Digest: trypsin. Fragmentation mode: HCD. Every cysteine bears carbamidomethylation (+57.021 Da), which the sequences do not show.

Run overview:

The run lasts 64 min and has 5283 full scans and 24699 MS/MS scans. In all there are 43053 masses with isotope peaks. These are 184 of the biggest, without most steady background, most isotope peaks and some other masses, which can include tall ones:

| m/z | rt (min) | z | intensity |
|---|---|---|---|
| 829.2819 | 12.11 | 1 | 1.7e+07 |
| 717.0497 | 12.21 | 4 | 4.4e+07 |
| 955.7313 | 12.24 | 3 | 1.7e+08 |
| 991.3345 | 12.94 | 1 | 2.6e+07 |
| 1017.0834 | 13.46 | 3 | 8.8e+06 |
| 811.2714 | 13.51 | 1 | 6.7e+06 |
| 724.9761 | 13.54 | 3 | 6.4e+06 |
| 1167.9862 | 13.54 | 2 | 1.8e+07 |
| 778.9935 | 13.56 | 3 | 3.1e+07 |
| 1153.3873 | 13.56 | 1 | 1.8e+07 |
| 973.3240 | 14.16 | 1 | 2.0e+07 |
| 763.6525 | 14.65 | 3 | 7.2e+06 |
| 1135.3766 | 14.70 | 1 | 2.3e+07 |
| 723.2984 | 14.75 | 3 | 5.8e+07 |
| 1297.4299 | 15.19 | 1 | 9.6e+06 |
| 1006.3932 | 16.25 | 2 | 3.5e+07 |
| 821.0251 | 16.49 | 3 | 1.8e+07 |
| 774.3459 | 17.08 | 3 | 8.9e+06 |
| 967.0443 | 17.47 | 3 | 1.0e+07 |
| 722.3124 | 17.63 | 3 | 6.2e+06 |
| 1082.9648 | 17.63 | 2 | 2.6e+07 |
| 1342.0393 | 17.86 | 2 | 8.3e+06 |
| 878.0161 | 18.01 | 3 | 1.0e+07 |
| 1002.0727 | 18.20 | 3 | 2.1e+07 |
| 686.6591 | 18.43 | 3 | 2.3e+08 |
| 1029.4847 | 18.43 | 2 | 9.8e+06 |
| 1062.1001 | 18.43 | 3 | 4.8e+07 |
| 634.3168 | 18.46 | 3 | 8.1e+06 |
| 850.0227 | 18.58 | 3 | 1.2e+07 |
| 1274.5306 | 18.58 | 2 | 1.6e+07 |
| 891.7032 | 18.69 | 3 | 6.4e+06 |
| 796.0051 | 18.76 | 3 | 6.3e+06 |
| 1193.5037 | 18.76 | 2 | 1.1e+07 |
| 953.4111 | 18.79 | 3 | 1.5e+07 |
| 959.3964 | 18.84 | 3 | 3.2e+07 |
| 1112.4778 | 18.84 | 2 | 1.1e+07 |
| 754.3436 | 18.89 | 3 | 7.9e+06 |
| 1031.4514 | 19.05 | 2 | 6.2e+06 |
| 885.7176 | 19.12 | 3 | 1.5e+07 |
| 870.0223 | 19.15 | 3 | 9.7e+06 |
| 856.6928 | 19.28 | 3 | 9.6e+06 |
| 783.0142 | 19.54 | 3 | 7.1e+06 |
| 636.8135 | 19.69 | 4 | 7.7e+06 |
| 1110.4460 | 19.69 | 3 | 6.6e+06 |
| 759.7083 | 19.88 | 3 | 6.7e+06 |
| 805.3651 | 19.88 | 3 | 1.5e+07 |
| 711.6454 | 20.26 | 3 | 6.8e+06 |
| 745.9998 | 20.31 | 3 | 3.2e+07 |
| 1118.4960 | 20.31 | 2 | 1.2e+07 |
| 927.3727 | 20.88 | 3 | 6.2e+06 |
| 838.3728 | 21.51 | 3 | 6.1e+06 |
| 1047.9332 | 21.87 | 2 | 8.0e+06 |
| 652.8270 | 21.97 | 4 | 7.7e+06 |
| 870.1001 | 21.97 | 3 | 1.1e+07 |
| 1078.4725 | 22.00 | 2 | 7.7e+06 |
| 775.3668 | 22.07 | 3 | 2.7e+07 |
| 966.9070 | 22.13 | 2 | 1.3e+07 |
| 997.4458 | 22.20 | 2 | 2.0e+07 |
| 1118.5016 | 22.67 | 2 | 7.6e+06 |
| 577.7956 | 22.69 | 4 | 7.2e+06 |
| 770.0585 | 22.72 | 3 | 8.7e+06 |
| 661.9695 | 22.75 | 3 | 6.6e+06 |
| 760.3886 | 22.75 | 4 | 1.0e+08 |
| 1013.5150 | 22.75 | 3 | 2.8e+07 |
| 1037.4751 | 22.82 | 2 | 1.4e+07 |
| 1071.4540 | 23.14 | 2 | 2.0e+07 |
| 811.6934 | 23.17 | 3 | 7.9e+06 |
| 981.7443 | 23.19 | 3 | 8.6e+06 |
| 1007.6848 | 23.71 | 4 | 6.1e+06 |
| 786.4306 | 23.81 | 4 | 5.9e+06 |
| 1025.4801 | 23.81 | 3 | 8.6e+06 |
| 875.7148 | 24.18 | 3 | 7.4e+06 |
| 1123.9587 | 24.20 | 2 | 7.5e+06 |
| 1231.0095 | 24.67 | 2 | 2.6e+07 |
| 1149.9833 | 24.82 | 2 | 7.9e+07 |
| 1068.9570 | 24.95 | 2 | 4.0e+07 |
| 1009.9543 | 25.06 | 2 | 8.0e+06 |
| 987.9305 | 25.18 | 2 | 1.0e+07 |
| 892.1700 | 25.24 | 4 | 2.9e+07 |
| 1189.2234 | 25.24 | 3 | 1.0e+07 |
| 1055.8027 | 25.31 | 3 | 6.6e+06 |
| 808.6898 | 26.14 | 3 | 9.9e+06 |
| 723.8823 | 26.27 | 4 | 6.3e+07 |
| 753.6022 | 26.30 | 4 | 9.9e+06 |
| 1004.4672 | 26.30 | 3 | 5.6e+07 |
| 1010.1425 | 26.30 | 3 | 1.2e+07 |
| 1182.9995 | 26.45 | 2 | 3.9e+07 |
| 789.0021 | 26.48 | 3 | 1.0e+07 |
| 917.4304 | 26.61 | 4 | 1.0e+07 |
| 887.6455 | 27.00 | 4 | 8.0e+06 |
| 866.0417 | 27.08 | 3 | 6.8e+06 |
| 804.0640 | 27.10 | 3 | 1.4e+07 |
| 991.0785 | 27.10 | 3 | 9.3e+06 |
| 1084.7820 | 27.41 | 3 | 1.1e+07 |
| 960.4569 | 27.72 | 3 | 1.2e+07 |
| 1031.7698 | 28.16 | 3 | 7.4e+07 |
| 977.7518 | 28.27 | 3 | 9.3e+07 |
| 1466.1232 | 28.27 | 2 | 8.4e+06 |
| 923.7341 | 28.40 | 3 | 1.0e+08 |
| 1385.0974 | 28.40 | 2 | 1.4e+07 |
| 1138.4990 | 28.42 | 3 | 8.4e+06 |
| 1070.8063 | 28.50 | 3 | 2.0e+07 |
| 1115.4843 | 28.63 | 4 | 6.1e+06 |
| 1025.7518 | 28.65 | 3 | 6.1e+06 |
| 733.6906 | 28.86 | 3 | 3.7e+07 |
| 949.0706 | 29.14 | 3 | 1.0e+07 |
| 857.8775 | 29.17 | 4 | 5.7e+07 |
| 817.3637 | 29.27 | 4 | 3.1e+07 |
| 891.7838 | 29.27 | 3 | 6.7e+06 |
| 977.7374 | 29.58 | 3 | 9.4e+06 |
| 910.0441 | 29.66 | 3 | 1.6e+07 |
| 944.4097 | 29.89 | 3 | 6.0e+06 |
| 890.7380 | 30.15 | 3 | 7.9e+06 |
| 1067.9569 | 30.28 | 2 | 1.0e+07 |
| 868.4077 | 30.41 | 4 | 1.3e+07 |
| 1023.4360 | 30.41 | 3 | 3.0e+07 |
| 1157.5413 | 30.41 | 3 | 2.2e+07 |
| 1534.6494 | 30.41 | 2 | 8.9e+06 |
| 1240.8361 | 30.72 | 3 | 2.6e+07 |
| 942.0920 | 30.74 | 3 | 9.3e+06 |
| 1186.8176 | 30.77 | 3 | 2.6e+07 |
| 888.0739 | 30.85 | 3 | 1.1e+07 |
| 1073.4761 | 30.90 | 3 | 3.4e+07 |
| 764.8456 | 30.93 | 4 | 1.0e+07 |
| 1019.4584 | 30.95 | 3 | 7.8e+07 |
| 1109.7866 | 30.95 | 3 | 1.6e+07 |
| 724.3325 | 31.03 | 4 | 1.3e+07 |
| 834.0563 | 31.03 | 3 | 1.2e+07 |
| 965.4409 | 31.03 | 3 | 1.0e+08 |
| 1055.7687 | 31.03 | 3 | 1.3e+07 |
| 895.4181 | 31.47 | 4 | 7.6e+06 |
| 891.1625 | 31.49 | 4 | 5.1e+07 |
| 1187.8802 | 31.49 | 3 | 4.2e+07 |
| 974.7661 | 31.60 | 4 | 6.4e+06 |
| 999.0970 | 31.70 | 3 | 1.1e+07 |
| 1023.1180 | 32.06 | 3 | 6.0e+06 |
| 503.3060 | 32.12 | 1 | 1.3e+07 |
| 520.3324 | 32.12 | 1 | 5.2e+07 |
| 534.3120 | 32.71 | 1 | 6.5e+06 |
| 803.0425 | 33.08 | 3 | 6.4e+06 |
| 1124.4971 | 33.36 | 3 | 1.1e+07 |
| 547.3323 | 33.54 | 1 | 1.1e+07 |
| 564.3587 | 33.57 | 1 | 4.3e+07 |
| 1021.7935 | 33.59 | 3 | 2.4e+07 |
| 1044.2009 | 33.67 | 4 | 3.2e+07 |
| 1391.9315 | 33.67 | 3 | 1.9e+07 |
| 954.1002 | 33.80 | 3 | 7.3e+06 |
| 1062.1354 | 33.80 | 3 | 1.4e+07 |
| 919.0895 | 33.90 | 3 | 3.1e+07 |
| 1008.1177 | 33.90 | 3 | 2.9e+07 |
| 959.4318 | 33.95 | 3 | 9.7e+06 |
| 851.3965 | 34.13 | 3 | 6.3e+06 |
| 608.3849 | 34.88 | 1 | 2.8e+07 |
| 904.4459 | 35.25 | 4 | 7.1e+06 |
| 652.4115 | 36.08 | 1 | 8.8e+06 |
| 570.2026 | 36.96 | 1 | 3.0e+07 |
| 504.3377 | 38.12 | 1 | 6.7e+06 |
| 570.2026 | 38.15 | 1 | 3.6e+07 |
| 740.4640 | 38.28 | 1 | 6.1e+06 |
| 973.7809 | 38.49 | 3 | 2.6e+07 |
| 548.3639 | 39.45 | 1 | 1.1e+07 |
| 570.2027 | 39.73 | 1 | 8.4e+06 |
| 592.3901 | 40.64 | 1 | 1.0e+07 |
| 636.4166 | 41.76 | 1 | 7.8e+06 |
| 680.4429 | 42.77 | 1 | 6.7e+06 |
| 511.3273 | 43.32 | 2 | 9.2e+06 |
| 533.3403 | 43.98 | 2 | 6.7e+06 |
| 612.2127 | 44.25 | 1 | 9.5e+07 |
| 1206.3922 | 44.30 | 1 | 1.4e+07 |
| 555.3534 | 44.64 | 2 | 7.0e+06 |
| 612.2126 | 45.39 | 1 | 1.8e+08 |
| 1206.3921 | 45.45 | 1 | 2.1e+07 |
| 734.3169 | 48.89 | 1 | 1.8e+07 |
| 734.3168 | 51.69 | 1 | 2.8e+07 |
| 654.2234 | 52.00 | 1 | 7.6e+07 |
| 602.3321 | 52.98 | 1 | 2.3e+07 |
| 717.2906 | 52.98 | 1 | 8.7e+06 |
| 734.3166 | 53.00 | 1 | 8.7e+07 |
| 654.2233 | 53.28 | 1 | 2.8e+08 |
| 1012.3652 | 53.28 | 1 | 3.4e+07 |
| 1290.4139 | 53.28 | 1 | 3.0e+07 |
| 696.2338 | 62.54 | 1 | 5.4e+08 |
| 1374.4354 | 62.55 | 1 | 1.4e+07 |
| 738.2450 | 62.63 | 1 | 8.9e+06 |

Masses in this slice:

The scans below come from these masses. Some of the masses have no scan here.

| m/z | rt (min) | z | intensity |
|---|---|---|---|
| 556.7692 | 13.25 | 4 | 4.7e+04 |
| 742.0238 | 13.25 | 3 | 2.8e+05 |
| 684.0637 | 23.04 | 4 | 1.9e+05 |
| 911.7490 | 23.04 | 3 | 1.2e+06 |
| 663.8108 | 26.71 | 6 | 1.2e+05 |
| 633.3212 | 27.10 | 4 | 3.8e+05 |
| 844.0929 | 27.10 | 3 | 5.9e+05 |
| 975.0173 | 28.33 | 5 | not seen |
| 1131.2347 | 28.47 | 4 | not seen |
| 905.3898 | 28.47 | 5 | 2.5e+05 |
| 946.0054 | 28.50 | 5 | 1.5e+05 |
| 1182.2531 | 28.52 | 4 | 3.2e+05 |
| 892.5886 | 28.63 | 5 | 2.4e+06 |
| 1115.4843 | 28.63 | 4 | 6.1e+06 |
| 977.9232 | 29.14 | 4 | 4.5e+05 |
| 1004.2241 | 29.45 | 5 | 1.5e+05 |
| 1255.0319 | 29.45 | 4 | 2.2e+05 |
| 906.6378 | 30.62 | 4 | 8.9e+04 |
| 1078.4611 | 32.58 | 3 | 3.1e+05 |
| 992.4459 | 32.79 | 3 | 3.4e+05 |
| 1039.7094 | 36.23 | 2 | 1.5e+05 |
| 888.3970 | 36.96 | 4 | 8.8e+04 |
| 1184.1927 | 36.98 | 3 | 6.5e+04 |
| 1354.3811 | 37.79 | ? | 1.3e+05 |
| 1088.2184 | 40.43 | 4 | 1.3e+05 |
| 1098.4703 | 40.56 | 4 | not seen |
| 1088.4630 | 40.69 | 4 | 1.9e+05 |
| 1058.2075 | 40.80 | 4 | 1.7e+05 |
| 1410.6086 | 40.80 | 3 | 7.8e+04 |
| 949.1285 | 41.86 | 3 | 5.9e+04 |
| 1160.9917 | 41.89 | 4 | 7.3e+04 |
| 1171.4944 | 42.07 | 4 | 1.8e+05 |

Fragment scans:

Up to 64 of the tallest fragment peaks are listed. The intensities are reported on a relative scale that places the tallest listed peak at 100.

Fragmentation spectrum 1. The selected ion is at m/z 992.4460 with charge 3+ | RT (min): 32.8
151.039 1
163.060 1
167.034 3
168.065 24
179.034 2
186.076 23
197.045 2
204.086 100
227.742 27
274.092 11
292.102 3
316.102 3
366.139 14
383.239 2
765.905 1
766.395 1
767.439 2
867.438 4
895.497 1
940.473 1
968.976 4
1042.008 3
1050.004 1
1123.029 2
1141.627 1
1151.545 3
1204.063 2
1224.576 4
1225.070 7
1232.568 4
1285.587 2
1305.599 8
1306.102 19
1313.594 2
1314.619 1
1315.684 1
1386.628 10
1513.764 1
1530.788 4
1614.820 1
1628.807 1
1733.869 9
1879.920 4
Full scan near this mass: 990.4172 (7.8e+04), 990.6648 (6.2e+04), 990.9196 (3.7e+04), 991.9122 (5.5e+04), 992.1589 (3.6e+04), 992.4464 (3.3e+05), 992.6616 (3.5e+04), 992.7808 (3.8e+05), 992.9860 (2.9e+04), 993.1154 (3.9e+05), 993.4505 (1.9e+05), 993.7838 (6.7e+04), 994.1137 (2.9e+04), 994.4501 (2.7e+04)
Fragment assignments: 383.239: y3, 767.439: y7, 895.497: y8, 1141.627: y10, 168.065: ox HexNAc-2H2O, 186.076: ox HexNAc-H2O, 204.086: ox HexNAc, 366.139: ox HexHexNAc, 867.438: Y1++, 940.473: Y1+Fuc++, 968.976: Y2++, 1042.008: Y2+Fuc++, 1050.004: Y3++, 1530.788: Y0, 1733.869: Y1, 1879.920: Y1+Fuc
Suggested sequence: TNSSFVQGLVDHVK carrying about 1445 Da of N-glycan of unsettled composition [90%]

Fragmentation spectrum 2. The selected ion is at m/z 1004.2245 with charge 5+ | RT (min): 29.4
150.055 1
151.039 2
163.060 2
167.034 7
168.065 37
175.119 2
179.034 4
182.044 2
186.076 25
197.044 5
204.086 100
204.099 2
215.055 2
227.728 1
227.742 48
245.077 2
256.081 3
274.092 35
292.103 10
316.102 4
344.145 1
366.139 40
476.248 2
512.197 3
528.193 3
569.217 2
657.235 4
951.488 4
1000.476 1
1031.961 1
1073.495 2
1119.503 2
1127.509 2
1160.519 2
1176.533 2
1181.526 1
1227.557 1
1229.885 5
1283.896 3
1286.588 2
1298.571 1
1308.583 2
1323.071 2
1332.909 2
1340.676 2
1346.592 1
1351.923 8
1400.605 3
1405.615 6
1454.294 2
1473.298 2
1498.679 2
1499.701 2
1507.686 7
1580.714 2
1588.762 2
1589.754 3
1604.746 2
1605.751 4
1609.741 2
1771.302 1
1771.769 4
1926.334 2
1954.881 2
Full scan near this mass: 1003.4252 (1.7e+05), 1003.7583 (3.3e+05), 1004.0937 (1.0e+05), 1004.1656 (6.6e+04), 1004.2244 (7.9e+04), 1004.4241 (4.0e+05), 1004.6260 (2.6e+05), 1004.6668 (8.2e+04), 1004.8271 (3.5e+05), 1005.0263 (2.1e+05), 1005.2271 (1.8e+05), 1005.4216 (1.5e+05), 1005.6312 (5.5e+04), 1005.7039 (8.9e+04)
Fragment assignments: 175.119: y1, 245.077: b2, 344.145: b3, 1771.769: b15, 1176.533: y20-NH3++, 168.065: ox HexNAc-2H2O, 186.076: ox HexNAc-H2O, 204.086: ox HexNAc, 274.092: ox NeuAc-H2O, 292.103: ox NeuAc, 366.139: ox HexHexNAc, 512.197: ox HexHexNAcFuc, 528.193: ox Hex2HexNAc, 657.235: ox HexHexNAcNeuAc, 1507.686: Y1++, 1580.714: Y1+Fuc++
Suggested sequence: EDVVFTCQVEHDSQPAITENHTVR carrying about 2206 Da of N-glycan of unsettled composition [90%]

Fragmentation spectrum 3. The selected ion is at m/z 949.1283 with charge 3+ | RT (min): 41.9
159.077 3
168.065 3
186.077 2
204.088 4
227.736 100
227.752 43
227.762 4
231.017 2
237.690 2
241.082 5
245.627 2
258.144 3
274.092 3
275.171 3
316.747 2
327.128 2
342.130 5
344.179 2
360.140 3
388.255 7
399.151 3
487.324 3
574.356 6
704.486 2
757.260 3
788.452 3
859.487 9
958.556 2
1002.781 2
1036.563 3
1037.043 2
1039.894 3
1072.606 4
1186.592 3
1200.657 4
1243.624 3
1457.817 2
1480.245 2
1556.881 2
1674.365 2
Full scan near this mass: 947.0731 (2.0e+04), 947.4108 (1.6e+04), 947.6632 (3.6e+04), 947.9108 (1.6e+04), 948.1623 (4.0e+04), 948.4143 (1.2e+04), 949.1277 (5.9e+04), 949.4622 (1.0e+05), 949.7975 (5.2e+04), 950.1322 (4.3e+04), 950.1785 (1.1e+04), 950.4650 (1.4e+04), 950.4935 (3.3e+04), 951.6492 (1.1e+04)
Fragment assignments: 275.171: y2, 388.255: y3, 487.324: y4, 574.356: y5, 788.452: y7, 859.487: y8, 958.556: y9, 1072.606: y10, 1200.657: y11, 1186.592: y24++, 1243.624: y26++, 360.140: b3, 258.144: y2-NH3, 241.082: b2-H2O, 342.130: b3-H2O, 399.151: b4-H2O, 757.260: b8-H2O
Suggested sequence: [+42.0106]-SETGGGEDGSAGLEVSAVQNVADVSVLQK [90%]

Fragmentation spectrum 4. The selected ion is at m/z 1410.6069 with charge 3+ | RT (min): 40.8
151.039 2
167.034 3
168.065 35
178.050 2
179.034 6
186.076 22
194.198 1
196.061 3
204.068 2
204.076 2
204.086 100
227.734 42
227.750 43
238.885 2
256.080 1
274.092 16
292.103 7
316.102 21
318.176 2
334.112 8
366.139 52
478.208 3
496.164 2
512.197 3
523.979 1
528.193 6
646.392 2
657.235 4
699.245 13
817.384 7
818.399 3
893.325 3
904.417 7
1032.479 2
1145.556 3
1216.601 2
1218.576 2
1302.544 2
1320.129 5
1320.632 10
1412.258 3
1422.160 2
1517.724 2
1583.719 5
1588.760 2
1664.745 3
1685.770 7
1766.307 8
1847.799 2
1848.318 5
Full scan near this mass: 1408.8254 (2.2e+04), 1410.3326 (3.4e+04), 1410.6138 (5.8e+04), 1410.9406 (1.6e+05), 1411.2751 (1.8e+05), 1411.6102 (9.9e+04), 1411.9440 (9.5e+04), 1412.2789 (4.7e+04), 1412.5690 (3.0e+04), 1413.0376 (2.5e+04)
Fragment assignments: 318.176: y3, 478.208: y4, 817.384: y7, 904.417: y8, 1032.479: y9, 1145.556: y10, 1216.601: y11, 1517.724: y14, 1588.760: y15, 168.065: ox HexNAc-2H2O, 186.076: ox HexNAc-H2O, 204.086: ox HexNAc, 366.139: ox HexHexNAc, 512.197: ox HexHexNAcFuc, 528.193: ox Hex2HexNAc, 1218.576: Y0++, 1320.129: Y1++, 1583.719: Y4++, 1664.745: Y5++, 1320.632: Y1++ 13C
Suggested sequence: SLGEVNFTATAEALQSPELCGNK carrying about 1794 Da of N-glycan of unsettled composition [90%]

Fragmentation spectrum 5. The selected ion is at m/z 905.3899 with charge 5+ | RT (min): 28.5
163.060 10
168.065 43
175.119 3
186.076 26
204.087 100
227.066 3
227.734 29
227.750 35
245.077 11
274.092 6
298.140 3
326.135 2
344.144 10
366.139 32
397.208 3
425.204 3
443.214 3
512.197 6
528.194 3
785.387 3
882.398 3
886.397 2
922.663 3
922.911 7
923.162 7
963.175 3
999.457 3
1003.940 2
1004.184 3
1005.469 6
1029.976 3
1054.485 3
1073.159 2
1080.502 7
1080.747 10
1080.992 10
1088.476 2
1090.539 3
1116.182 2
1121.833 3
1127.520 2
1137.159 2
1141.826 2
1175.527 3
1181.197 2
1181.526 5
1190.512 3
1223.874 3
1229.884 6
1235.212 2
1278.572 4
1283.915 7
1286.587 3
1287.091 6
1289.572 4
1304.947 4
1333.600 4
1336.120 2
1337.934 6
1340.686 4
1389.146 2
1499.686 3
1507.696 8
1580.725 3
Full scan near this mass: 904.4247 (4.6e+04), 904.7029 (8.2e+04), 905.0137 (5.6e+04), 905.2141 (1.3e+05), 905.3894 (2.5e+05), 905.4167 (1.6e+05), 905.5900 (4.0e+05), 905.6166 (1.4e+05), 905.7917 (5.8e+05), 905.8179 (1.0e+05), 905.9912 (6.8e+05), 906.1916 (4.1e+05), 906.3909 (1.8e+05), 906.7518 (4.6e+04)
Fragment assignments: 175.119: y1, 245.077: b2, 344.144: b3, 443.214: b4, 227.066: b2-H2O, 326.135: b3-H2O, 425.204: b4-H2O, 1190.512: b10-NH3, 168.065: ox HexNAc-2H2O, 186.076: ox HexNAc-H2O, 204.087: ox HexNAc, 366.139: ox HexHexNAc, 512.197: ox HexHexNAcFuc, 528.194: ox Hex2HexNAc, 1005.469: Y1+++, 1073.159: Y2+++, 1181.197: Y4+++, 1235.212: Y5+++, 1507.696: Y1++, 1580.725: Y1+Fuc++, 1181.526: Y4+++ 13C
Suggested sequence: EDVVFTCQVEHDSQPAITENHTVR carrying about 1712 Da of N-glycan of unsettled composition [90%]

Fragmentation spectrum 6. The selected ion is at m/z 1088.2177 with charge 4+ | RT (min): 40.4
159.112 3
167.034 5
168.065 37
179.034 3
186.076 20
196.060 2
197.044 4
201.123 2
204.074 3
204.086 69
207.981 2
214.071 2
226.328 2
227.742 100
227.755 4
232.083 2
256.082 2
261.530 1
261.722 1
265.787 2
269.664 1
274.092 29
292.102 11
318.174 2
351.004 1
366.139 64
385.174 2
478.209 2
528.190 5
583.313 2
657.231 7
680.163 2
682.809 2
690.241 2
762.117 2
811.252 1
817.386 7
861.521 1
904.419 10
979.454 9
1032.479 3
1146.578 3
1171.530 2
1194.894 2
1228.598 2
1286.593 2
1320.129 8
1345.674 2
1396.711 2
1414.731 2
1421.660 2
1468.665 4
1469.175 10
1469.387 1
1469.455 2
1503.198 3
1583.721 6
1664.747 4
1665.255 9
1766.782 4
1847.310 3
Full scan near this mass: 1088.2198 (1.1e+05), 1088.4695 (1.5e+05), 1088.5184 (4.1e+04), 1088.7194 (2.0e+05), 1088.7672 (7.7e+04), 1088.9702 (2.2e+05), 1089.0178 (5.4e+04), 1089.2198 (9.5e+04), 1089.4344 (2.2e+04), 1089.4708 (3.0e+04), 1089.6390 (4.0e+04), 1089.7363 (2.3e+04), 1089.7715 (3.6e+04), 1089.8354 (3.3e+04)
Fragment assignments: 318.174: y3, 478.209: y4, 817.386: y7, 904.419: y8, 1032.479: y9, 201.123: b2, 168.065: ox HexNAc-2H2O, 186.076: ox HexNAc-H2O, 204.086: ox HexNAc, 274.092: ox NeuAc-H2O, 292.102: ox NeuAc, 366.139: ox HexHexNAc, 528.190: ox Hex2HexNAc, 657.231: ox HexHexNAcNeuAc, 1320.129: Y1++, 1421.660: Y2++, 1583.721: Y4++, 1664.747: Y5++, 1665.255: Y5++ 13C
Suggested sequence: SLGEVN[+1913.6770]FTATAEALQSPELCGNK [90%]

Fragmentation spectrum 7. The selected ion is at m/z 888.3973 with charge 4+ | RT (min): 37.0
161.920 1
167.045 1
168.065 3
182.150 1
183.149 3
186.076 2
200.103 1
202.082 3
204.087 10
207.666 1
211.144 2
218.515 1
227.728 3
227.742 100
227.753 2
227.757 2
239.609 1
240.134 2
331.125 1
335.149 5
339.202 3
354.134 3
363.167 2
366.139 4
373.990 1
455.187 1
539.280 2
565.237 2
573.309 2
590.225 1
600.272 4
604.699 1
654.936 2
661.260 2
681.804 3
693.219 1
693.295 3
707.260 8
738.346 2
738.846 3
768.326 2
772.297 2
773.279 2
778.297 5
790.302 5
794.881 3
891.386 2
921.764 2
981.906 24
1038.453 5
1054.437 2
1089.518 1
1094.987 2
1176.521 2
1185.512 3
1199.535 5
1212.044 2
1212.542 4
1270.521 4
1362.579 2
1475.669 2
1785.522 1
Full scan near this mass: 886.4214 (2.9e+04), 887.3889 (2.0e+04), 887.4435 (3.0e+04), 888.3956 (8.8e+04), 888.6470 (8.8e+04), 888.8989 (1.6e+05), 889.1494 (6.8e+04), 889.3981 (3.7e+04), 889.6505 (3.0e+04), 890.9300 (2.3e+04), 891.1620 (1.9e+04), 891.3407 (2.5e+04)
Fragment assignments: 335.149: y2, 707.260: y5, 354.134: y5++, 778.297: y6, 891.386: y7, 1054.437: y8, 1270.521: y10, 768.326: y12++, 981.906: y17++, 654.936: y17+++, 1038.453: y18++, 1094.987: y19++, 1176.521: y20++, 1212.044: y21++, 202.082: b2, 331.125: b3, 590.225: b5, 661.260: b6, 790.302: b7, 1199.535: b11, 1362.579: b12, 1475.669: b13, 772.297: b7-H2O, 773.279: b7-NH3, 339.202: int. PIQ, 363.167: int. QAY, 565.237: int. PSGDAH, 1212.542: y21++ 13C
Suggested sequence: NSECVAEPIQAYIIPSGDAHQSEYIAPCDCR [99%]

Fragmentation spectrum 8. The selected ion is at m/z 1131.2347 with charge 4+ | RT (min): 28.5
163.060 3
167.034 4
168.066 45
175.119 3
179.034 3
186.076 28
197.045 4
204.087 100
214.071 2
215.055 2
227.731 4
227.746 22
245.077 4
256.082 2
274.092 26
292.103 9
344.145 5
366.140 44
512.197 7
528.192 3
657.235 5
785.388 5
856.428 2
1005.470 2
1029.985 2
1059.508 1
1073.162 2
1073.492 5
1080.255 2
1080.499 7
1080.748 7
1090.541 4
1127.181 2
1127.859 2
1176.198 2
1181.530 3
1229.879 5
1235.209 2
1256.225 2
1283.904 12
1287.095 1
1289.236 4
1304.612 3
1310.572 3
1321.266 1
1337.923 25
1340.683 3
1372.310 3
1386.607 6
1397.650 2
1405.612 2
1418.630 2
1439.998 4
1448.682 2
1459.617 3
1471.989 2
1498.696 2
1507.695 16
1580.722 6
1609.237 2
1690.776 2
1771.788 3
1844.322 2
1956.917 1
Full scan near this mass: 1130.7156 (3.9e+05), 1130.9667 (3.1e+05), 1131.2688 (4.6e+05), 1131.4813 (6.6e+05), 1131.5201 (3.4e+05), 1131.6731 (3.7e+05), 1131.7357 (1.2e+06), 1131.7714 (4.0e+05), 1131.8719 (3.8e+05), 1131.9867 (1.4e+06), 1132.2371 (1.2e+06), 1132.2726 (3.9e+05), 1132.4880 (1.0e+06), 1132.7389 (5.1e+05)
Fragment assignments: 175.119: y1, 856.428: y7, 245.077: b2, 344.145: b3, 1459.617: b12, 168.066: ox HexNAc-2H2O, 186.076: ox HexNAc-H2O, 204.087: ox HexNAc, 274.092: ox NeuAc-H2O, 292.103: ox NeuAc, 366.140: ox HexHexNAc, 528.192: ox Hex2HexNAc, 657.235: ox HexHexNAcNeuAc, 1005.470: Y1+++, 1073.162: Y2+++, 1127.181: Y3+++, 1235.209: Y5+++, 1507.695: Y1++, 1609.237: Y2++, 1073.492: Y2+++ 13C
Suggested sequence: EDVVFTCQVEHDSQPAITENHTVR with an N-glycan of about 1711 Da, composition not settled [90%]

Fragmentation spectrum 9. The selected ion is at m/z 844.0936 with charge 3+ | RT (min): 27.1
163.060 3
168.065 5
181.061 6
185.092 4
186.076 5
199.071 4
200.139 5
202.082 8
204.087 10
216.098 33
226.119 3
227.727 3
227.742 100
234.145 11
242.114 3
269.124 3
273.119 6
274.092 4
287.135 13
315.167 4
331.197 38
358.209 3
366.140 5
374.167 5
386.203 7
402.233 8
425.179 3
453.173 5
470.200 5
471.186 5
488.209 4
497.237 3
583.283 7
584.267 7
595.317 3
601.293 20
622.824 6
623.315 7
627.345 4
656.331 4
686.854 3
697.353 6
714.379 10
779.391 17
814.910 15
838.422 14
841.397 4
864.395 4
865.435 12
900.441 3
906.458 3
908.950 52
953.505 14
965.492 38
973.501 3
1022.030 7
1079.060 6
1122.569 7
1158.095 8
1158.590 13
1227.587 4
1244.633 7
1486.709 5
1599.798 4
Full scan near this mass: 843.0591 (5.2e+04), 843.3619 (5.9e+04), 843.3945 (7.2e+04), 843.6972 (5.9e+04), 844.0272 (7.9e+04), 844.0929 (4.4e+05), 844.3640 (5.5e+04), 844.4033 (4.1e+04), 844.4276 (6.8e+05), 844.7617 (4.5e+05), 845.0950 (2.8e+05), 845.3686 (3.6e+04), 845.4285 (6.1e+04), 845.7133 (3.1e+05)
Fragment assignments: 234.145: y2, 331.197: y3, 402.233: y4, 627.345: y7, 953.505: y10, 1244.633: y13, 622.824: y13++, 686.854: y14++, 779.391: y16++, 814.910: y17++, 865.435: y18++, 908.950: y19++, 965.492: y20++, 1022.030: y21++, 1079.060: y22++, 1122.569: y23++, 1158.095: y24++, 216.098: b2, 287.135: b3, 374.167: b4, 488.209: b5, 601.293: b6, 714.379: b7, 973.501: b10, 900.441: y19-NH3++, 199.071: b2-NH3, 269.124: b3-H2O, 470.200: b5-H2O, 471.186: b5-NH3, 583.283: b6-H2O, 584.267: b6-NH3, 697.353: b7-NH3, 838.422: precursor-NH3+++, 185.092: int. PS, 202.082: int. SN, 226.119: int. PQ, 273.119: int. ASN, 315.167: int. SNL, 386.203: int. ASNL, 1158.590: y24++ 13C
Suggested sequence: SQASNLISTAGQQGPHPQTGPAAPSK [99%]

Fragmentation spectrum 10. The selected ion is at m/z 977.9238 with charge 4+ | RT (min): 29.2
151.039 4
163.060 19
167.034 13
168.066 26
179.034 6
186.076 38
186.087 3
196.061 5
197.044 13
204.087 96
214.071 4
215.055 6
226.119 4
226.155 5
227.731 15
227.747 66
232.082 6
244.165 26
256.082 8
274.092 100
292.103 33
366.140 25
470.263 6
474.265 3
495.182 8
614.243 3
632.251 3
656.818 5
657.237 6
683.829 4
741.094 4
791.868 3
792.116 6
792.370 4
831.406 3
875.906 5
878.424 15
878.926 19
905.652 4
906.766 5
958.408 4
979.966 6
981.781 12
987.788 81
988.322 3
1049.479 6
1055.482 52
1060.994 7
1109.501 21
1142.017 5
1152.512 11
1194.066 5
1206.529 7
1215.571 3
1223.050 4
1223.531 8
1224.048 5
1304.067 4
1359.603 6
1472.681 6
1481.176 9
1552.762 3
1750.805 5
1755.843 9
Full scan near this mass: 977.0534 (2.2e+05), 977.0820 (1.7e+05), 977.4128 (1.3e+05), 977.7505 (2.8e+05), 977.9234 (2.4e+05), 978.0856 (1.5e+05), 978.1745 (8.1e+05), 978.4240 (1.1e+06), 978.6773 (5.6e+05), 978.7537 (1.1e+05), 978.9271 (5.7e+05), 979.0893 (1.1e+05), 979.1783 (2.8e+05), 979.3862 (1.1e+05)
Fragment assignments: none
Suggested sequence: no peptide assigned

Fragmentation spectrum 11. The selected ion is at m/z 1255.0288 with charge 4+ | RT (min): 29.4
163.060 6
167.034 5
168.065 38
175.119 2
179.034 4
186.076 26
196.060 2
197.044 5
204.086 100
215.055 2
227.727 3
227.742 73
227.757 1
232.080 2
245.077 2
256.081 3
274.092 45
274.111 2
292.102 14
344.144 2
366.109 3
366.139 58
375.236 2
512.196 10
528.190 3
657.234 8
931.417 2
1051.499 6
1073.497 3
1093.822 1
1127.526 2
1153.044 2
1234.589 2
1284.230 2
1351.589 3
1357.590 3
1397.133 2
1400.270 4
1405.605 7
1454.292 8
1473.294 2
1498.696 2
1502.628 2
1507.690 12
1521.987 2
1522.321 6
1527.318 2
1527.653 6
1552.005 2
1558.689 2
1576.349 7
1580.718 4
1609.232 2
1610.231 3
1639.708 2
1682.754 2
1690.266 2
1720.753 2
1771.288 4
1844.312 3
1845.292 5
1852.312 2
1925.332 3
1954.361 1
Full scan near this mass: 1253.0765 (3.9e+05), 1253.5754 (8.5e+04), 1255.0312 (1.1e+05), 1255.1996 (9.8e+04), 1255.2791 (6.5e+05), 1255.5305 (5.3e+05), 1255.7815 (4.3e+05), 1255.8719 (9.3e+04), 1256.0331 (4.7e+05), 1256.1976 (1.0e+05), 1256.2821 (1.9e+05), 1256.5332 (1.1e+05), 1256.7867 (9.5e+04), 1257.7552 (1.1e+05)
Fragment assignments: none
Suggested sequence: unassigned

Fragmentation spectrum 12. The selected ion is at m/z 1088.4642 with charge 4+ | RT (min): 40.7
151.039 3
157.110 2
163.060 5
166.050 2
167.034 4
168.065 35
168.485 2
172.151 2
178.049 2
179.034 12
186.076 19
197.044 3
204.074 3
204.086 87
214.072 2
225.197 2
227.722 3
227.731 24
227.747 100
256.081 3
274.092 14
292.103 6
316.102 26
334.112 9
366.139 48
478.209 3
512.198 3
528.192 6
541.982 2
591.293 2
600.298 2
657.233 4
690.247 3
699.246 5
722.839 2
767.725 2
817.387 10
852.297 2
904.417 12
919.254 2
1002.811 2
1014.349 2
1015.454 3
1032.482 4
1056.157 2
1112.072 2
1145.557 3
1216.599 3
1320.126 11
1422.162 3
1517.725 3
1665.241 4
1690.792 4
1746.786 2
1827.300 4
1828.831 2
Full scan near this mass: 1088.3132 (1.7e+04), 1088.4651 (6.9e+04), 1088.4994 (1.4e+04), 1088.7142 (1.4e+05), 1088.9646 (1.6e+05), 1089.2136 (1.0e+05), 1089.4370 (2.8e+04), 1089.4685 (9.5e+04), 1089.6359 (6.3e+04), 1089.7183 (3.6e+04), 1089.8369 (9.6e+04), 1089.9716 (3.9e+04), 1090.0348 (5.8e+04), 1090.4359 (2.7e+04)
Fragment assignments: 478.209: y4, 591.293: y5, 817.387: y7, 904.417: y8, 1032.482: y9, 1145.557: y10, 1216.599: y11, 1517.725: y14, 600.298: b6, 1015.454: y9-NH3, 168.065: ox HexNAc-2H2O, 186.076: ox HexNAc-H2O, 204.086: ox HexNAc, 366.139: ox HexHexNAc, 512.198: ox HexHexNAcFuc, 528.192: ox Hex2HexNAc, 1056.157: Y4+++, 1320.126: Y1++
Suggested sequence: SLGEVNFTATAEALQSPELCGNK, glycosylated (about 1915 Da of glycan, composition uncertain) [90%]

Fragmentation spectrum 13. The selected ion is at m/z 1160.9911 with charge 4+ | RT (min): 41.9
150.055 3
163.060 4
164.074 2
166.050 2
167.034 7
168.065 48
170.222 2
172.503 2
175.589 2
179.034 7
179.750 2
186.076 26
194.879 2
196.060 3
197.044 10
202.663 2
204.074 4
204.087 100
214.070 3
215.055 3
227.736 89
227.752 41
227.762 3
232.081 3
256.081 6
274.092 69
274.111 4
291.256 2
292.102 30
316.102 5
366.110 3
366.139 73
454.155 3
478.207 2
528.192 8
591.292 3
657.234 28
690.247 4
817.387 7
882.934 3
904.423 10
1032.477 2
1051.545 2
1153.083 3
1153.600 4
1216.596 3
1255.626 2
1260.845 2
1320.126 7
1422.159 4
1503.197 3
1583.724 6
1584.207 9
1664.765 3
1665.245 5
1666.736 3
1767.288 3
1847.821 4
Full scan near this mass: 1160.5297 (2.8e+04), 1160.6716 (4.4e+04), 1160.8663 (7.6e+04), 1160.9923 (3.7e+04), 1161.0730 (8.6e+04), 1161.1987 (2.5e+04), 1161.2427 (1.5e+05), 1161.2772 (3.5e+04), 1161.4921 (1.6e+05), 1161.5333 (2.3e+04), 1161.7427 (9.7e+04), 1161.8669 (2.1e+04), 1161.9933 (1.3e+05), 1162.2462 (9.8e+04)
Fragment assignments: 478.207: y4, 591.292: y5, 817.387: y7, 904.423: y8, 1032.477: y9, 1216.596: y11, 168.065: ox HexNAc-2H2O, 186.076: ox HexNAc-H2O, 204.087: ox HexNAc, 274.092: ox NeuAc-H2O, 292.102: ox NeuAc, 366.139: ox HexHexNAc, 528.192: ox Hex2HexNAc, 657.234: ox HexHexNAcNeuAc, 1320.126: Y1++, 1583.724: Y4++
Suggested sequence: SLGEVN[+2204.7724]FTATAEALQSPELCGNK [90%]

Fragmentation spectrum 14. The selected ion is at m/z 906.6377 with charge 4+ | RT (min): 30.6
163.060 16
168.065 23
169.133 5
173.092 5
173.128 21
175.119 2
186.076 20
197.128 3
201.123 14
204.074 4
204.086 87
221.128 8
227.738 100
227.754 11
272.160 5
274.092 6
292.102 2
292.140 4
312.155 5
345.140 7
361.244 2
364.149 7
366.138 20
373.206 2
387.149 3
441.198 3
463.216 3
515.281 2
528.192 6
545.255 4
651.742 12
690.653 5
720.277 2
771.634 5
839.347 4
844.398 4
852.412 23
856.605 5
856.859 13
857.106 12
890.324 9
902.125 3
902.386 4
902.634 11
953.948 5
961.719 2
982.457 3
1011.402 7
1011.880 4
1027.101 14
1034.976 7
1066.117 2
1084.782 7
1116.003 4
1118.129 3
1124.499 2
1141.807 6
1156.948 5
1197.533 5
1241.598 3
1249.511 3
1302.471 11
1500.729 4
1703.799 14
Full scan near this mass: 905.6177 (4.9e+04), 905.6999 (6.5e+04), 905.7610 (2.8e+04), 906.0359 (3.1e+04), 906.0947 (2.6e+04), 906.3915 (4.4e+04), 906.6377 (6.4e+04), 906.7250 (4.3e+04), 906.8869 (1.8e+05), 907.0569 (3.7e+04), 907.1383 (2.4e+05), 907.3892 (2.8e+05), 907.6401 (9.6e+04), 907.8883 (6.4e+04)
Fragment assignments: 175.119: y1, 890.324: y6, 1302.471: y10, 651.742: y10++, 720.277: y17+++, 1156.948: y19++, 771.634: y19+++, 961.719: y25+++, 1027.101: y27+++, 1118.129: y30+++, 1141.807: y31+++, 856.605: y31++++, 201.123: b2, 272.160: b3, 373.206: b4, 545.255: b6, 173.128: a2, 902.125: precursor-H2O++++, 902.386: precursor-NH3++++, 292.140: int. PGH, 312.155: int. DPV, 345.140: int. QDT, 387.149: int. DEAA, 441.198: int. PVDE, 856.859: y31++++ 13C, 857.106: y31++++ 13C2, 902.634: precursor-NH3++++ 13C
Suggested sequence: TVATGDPVDEAAALPGHPQDTYDPEADHECCER [90%]

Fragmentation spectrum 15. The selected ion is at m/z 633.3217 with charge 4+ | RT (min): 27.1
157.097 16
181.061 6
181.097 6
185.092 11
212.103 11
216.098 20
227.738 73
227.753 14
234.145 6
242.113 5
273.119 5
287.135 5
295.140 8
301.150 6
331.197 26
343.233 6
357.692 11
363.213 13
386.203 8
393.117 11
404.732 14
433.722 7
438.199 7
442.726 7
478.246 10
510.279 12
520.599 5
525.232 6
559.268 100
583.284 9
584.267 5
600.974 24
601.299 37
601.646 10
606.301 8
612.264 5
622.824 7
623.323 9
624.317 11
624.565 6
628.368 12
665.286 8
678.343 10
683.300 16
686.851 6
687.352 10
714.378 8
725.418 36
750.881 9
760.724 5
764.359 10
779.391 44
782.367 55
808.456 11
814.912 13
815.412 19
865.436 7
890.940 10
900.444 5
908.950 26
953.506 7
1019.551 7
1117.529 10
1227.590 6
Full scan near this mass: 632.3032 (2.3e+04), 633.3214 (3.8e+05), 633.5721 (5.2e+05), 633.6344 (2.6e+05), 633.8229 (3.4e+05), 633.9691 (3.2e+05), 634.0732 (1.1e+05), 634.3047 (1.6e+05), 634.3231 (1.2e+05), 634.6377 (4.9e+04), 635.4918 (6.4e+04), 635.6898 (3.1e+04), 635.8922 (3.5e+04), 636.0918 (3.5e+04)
Same neutral mass as scan 9, at another charge and at about the same time. Shared peaks include that scan's y3, y10, y13++, y14++, y16++, y17++, y18++ and y19++.
Fragment assignments: 234.145: y2, 331.197: y3, 953.506: y10, 622.824: y13++, 686.851: y14++, 750.881: y15++, 779.391: y16++, 814.912: y17++, 865.436: y18++, 908.950: y19++, 606.301: y19+++, 216.098: b2, 287.135: b3, 601.299: b6, 714.378: b7, 157.097: y3-H2O++, 678.343: y14-NH3++, 900.444: y19-NH3++, 583.284: b6-H2O, 584.267: b6-NH3, 273.119: int. ASN, 386.203: int. ASNL, 623.323: y13++ 13C, 815.412: y17++ 13C
Suggested sequence: SQASNLISTAGQQGPHPQTGPAAPSK [99%]

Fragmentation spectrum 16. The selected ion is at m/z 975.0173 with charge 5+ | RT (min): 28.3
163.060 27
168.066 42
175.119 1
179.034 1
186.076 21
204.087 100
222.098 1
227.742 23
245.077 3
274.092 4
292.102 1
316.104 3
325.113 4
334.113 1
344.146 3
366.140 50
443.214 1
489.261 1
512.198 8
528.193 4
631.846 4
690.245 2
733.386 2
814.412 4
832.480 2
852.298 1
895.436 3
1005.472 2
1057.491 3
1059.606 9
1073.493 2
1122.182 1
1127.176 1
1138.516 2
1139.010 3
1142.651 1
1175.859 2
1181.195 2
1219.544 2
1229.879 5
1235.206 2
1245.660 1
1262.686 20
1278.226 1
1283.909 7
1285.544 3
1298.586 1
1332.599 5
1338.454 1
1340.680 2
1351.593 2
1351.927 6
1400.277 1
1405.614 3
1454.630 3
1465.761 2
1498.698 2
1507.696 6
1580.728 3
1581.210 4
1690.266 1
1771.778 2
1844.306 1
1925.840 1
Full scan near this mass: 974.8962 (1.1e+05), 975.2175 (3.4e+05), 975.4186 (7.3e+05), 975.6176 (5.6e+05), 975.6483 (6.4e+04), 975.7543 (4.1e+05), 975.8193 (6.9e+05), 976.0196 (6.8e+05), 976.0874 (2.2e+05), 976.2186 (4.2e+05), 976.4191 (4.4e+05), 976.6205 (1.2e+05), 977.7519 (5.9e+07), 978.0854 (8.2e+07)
Fragment assignments: 175.119: y1, 245.077: b2, 344.146: b3, 443.214: b4, 168.066: ox HexNAc-2H2O, 186.076: ox HexNAc-H2O, 204.087: ox HexNAc, 274.092: ox NeuAc-H2O, 292.102: ox NeuAc, 366.140: ox HexHexNAc, 512.198: ox HexHexNAcFuc, 528.193: ox Hex2HexNAc, 1005.472: Y1+++, 1127.176: Y3+++, 1181.195: Y4+++, 1235.206: Y5+++, 1507.696: Y1++, 1580.728: Y1+Fuc++, 1690.266: Y3++
Suggested sequence: EDVVFTCQVEHDSQPAITEN[+2059.7349]HTVR [90%]

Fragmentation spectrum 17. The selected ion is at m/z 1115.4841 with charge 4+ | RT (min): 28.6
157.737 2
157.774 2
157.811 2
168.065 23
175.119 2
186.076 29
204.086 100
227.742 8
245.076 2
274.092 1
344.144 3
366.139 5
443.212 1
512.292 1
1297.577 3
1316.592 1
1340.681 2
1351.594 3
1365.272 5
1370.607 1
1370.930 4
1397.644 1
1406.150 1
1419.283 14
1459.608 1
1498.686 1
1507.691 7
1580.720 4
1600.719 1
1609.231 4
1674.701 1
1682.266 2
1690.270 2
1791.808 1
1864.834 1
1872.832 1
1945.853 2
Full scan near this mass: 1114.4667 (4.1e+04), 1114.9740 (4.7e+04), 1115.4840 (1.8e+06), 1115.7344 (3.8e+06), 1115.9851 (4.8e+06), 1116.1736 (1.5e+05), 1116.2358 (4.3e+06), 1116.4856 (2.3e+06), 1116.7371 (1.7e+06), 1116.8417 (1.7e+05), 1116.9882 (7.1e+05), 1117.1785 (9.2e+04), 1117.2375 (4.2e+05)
Fragment assignments: 175.119: y1, 512.292: y4, 245.076: b2, 344.144: b3, 443.212: b4, 1459.608: b12, 1674.701: b14, 168.065: ox HexNAc-2H2O, 186.076: ox HexNAc-H2O, 204.086: ox HexNAc, 366.139: ox HexHexNAc, 1406.150: Y0++, 1507.691: Y1++, 1580.720: Y1+Fuc++, 1609.231: Y2++, 1682.266: Y2+Fuc++
Suggested sequence: EDVVFTCQVEHDSQPAITEN[+1647.6132]HTVR [90%]

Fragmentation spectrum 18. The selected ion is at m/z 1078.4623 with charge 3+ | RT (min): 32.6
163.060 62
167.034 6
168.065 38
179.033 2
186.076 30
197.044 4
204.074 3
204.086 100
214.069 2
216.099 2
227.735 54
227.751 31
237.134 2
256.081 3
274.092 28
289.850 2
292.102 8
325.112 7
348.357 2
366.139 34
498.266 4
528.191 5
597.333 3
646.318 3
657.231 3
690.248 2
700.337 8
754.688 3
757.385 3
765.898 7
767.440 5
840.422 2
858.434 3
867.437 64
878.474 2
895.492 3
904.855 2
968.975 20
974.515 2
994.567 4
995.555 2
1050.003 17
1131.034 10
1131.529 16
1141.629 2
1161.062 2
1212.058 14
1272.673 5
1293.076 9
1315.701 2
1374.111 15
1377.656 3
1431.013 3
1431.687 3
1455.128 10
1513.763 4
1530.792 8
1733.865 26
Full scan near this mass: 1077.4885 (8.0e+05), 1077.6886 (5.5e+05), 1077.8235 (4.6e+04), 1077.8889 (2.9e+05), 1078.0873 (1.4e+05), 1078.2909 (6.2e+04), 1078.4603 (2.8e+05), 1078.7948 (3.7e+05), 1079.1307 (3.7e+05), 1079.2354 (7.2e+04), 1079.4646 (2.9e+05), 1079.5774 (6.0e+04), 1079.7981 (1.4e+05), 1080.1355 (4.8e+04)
Fragment assignments: 498.266: y4, 597.333: y5, 767.440: y7, 895.492: y8, 994.567: y9, 1141.629: y10, 1315.701: y12, 216.099: b2, 878.474: y8-NH3, 1131.529: b11-NH3, 168.065: ox HexNAc-2H2O, 186.076: ox HexNAc-H2O, 204.086: ox HexNAc, 366.139: ox HexHexNAc, 528.191: ox Hex2HexNAc, 646.318: Y2+++, 700.337: Y3+++, 765.898: Y0++, 867.437: Y1++, 968.975: Y2++, 1050.003: Y3++, 1131.034: Y4++, 1212.058: Y5++, 1530.792: Y0, 1733.865: Y1, 237.134: int. HV
Suggested sequence: TNSSFVQGLVDHVK, glycosylated (about 1703 Da of glycan, composition uncertain) [90%]

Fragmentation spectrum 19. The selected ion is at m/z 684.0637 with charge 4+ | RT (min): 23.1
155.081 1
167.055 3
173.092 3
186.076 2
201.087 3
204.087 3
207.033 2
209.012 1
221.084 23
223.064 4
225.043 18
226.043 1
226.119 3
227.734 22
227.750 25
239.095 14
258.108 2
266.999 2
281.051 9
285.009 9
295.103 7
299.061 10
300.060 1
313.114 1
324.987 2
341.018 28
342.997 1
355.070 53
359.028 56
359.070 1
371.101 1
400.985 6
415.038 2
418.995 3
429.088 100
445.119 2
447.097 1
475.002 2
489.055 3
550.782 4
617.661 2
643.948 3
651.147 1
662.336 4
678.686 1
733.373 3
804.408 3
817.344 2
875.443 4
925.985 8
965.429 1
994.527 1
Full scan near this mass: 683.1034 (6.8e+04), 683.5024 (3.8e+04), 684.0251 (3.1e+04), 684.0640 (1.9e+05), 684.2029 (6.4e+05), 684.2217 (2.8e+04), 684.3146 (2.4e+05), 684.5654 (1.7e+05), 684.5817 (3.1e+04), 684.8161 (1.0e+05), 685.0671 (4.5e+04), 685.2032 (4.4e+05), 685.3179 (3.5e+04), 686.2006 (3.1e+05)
Fragment assignments: 662.336: y6, 733.373: y7, 804.408: y8, 875.443: y9, 550.782: y11++, 201.087: b2, 258.108: b3, 817.344: b16++, 173.092: a2
Suggested sequence: AEGAGTEEEGTQKESEPQAAADATEVK [90%]

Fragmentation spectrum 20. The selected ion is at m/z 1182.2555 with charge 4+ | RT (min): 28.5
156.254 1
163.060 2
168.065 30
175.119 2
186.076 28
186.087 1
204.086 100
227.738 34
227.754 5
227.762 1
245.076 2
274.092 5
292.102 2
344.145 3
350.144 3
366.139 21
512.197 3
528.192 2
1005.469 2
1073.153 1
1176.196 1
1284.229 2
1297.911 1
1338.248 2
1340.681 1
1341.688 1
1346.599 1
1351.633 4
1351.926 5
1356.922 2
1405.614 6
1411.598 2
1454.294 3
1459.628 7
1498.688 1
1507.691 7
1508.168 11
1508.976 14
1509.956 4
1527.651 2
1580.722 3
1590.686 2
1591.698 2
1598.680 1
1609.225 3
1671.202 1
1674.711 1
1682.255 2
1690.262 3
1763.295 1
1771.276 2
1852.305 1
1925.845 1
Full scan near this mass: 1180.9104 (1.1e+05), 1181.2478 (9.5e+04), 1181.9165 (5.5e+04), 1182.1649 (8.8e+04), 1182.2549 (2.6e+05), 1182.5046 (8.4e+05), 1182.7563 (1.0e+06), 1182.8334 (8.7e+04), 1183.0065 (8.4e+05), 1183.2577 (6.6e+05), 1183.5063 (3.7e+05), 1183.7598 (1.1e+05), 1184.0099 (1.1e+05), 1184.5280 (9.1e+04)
Fragment assignments: 175.119: y1, 245.076: b2, 344.145: b3, 1459.628: b12, 1674.711: b14, 168.065: ox HexNAc-2H2O, 186.076: ox HexNAc-H2O, 204.086: ox HexNAc, 366.139: ox HexHexNAc, 512.197: ox HexHexNAcFuc, 528.192: ox Hex2HexNAc, 1005.469: Y1+++, 1073.153: Y2+++, 1507.691: Y1++, 1580.722: Y1+Fuc++, 1609.225: Y2++, 1682.255: Y2+Fuc++, 1690.262: Y3++, 1771.276: Y4++, 1852.305: Y5++
Suggested sequence: EDVVFTCQVEHDSQPAITENHTVR plus an N-glycan near 1915 Da; its composition is open [90%]

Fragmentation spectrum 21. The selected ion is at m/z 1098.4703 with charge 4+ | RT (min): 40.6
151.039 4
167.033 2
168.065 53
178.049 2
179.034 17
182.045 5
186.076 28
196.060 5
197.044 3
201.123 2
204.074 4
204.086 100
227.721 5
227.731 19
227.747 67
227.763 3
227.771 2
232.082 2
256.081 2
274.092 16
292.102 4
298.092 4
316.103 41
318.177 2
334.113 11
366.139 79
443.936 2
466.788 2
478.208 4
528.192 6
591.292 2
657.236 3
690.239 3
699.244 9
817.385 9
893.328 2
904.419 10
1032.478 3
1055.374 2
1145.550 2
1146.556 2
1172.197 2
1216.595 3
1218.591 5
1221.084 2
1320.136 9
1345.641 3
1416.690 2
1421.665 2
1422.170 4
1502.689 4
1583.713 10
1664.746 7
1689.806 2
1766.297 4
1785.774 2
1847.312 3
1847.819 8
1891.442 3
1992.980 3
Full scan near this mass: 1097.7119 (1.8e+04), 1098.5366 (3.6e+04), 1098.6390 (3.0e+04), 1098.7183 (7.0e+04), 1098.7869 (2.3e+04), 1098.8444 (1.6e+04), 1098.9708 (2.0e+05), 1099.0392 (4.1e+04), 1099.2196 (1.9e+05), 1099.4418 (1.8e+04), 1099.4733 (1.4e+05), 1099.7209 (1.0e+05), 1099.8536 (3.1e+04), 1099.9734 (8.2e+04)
Fragment assignments: 318.177: y3, 478.208: y4, 591.292: y5, 817.385: y7, 904.419: y8, 1032.478: y9, 1216.595: y11, 1345.641: y12, 1416.690: y13, 1689.806: y16, 201.123: b2, 168.065: ox HexNAc-2H2O, 186.076: ox HexNAc-H2O, 204.086: ox HexNAc, 274.092: ox NeuAc-H2O, 292.102: ox NeuAc, 366.139: ox HexHexNAc, 528.192: ox Hex2HexNAc, 657.236: ox HexHexNAcNeuAc, 1218.591: Y0++, 1320.136: Y1++, 1421.665: Y2++, 1502.689: Y3++, 1583.713: Y4++, 1664.746: Y5++, 1422.170: Y2++ 13C
Suggested sequence: SLGEVN[+1954.7036]FTATAEALQSPELCGNK [90%]

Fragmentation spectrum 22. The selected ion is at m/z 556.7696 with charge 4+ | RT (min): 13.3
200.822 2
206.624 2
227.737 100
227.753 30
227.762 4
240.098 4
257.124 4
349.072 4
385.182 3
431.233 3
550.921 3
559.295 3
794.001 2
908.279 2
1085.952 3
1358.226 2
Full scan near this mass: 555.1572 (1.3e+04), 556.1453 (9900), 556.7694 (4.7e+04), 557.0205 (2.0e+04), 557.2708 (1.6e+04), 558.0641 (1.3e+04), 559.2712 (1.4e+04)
Fragment assignments: 431.233: y3, 559.295: y4, 257.124: b2, 385.182: b3, 240.098: b2-NH3
Suggested sequence: QQQQQQQQQQQQQQQQR [90%]

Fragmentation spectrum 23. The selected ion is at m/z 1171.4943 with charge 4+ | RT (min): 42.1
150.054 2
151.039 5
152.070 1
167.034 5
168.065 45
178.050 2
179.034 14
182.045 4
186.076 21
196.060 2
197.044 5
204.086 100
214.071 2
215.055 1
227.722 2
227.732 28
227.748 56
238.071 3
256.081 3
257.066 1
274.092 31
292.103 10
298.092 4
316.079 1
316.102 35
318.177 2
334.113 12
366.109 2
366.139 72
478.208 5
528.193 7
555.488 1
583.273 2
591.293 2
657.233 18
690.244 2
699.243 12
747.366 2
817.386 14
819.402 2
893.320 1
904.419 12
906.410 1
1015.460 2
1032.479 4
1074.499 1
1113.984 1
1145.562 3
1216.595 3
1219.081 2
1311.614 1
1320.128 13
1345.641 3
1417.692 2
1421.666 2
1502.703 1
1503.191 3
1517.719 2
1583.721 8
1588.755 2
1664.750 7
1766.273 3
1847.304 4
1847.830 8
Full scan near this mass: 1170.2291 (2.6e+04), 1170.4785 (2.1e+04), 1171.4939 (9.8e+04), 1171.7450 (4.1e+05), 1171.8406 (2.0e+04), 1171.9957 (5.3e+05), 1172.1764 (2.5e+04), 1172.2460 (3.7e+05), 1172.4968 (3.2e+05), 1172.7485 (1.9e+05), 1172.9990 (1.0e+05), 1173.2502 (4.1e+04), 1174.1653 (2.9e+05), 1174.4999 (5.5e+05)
Fragment assignments: 318.177: y3, 478.208: y4, 591.293: y5, 817.386: y7, 904.419: y8, 1032.479: y9, 1145.562: y10, 1216.595: y11, 1345.641: y12, 1517.719: y14, 1588.755: y15, 747.366: b7, 583.273: b6-NH3, 168.065: ox HexNAc-2H2O, 186.076: ox HexNAc-H2O, 204.086: ox HexNAc, 274.092: ox NeuAc-H2O, 292.103: ox NeuAc, 366.139: ox HexHexNAc, 528.193: ox Hex2HexNAc, 657.233: ox HexHexNAcNeuAc, 1320.128: Y1++, 1421.666: Y2++, 1502.703: Y3++, 1583.721: Y4++, 1664.750: Y5++
Suggested sequence: SLGEVN[+2245.7990]FTATAEALQSPELCGNK selected as M+1 [90%]

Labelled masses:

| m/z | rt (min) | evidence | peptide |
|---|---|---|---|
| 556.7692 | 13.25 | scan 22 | QQQQQQQQQQQQQQQQR |
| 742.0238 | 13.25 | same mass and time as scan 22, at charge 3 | QQQQQQQQQQQQQQQQR |
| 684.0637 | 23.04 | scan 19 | AEGAGTEEEGTQKESEPQAAADATEVK |
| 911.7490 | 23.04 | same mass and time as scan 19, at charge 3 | AEGAGTEEEGTQKESEPQAAADATEVK |
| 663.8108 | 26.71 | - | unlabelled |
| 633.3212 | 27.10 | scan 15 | SQASNLISTAGQQGPHPQTGPAAPSK |
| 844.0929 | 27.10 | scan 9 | SQASNLISTAGQQGPHPQTGPAAPSK |
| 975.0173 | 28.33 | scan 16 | EDVVFTCQVEHDSQPAITEN[+2059.7349]HTVR |
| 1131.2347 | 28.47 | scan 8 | EDVVFTCQVEHDSQPAITENHTVR, glycosylated (about 1711 Da of glycan, composition uncertain) |
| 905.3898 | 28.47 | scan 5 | EDVVFTCQVEHDSQPAITENHTVR plus an N-glycan near 1712 Da; its composition is open |
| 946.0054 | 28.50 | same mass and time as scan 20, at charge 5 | EDVVFTCQVEHDSQPAITENHTVR carrying about 1915 Da of N-glycan of unsettled composition |
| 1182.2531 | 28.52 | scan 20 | EDVVFTCQVEHDSQPAITENHTVR carrying about 1915 Da of N-glycan of unsettled composition |
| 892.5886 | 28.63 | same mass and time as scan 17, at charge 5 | EDVVFTCQVEHDSQPAITEN[+1647.6132]HTVR |
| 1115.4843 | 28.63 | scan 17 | EDVVFTCQVEHDSQPAITEN[+1647.6132]HTVR |
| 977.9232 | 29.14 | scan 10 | unlabelled |
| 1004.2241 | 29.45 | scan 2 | EDVVFTCQVEHDSQPAITENHTVR carrying about 2206 Da of N-glycan of unsettled composition |
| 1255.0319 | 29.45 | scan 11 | unlabelled |
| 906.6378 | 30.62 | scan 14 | TVATGDPVDEAAALPGHPQDTYDPEADHECCER |
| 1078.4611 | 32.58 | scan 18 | TNSSFVQGLVDHVK carrying about 1703 Da of N-glycan of unsettled composition |
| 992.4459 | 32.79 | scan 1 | TNSSFVQGLVDHVK with an N-glycan of about 1445 Da, composition not settled |
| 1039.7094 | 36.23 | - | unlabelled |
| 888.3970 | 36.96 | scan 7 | NSECVAEPIQAYIIPSGDAHQSEYIAPCDCR |
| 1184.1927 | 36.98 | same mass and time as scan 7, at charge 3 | NSECVAEPIQAYIIPSGDAHQSEYIAPCDCR |
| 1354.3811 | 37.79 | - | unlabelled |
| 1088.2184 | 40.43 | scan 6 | SLGEVN[+1913.6770]FTATAEALQSPELCGNK |
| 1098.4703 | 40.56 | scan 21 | SLGEVN[+1954.7036]FTATAEALQSPELCGNK |
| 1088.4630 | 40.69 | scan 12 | SLGEVNFTATAEALQSPELCGNK with an N-glycan of about 1915 Da, composition not settled |
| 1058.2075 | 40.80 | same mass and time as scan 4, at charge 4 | SLGEVNFTATAEALQSPELCGNK carrying about 1794 Da of N-glycan of unsettled composition |
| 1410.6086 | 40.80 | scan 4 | SLGEVNFTATAEALQSPELCGNK plus an N-glycan near 1794 Da; its composition is open |
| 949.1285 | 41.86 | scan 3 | [+42.0106]-SETGGGEDGSAGLEVSAVQNVADVSVLQK |
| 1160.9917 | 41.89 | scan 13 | SLGEVN[+2204.7724]FTATAEALQSPELCGNK |
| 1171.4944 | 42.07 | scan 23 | SLGEVN[+2245.7990]FTATAEALQSPELCGNK selected as M+1 |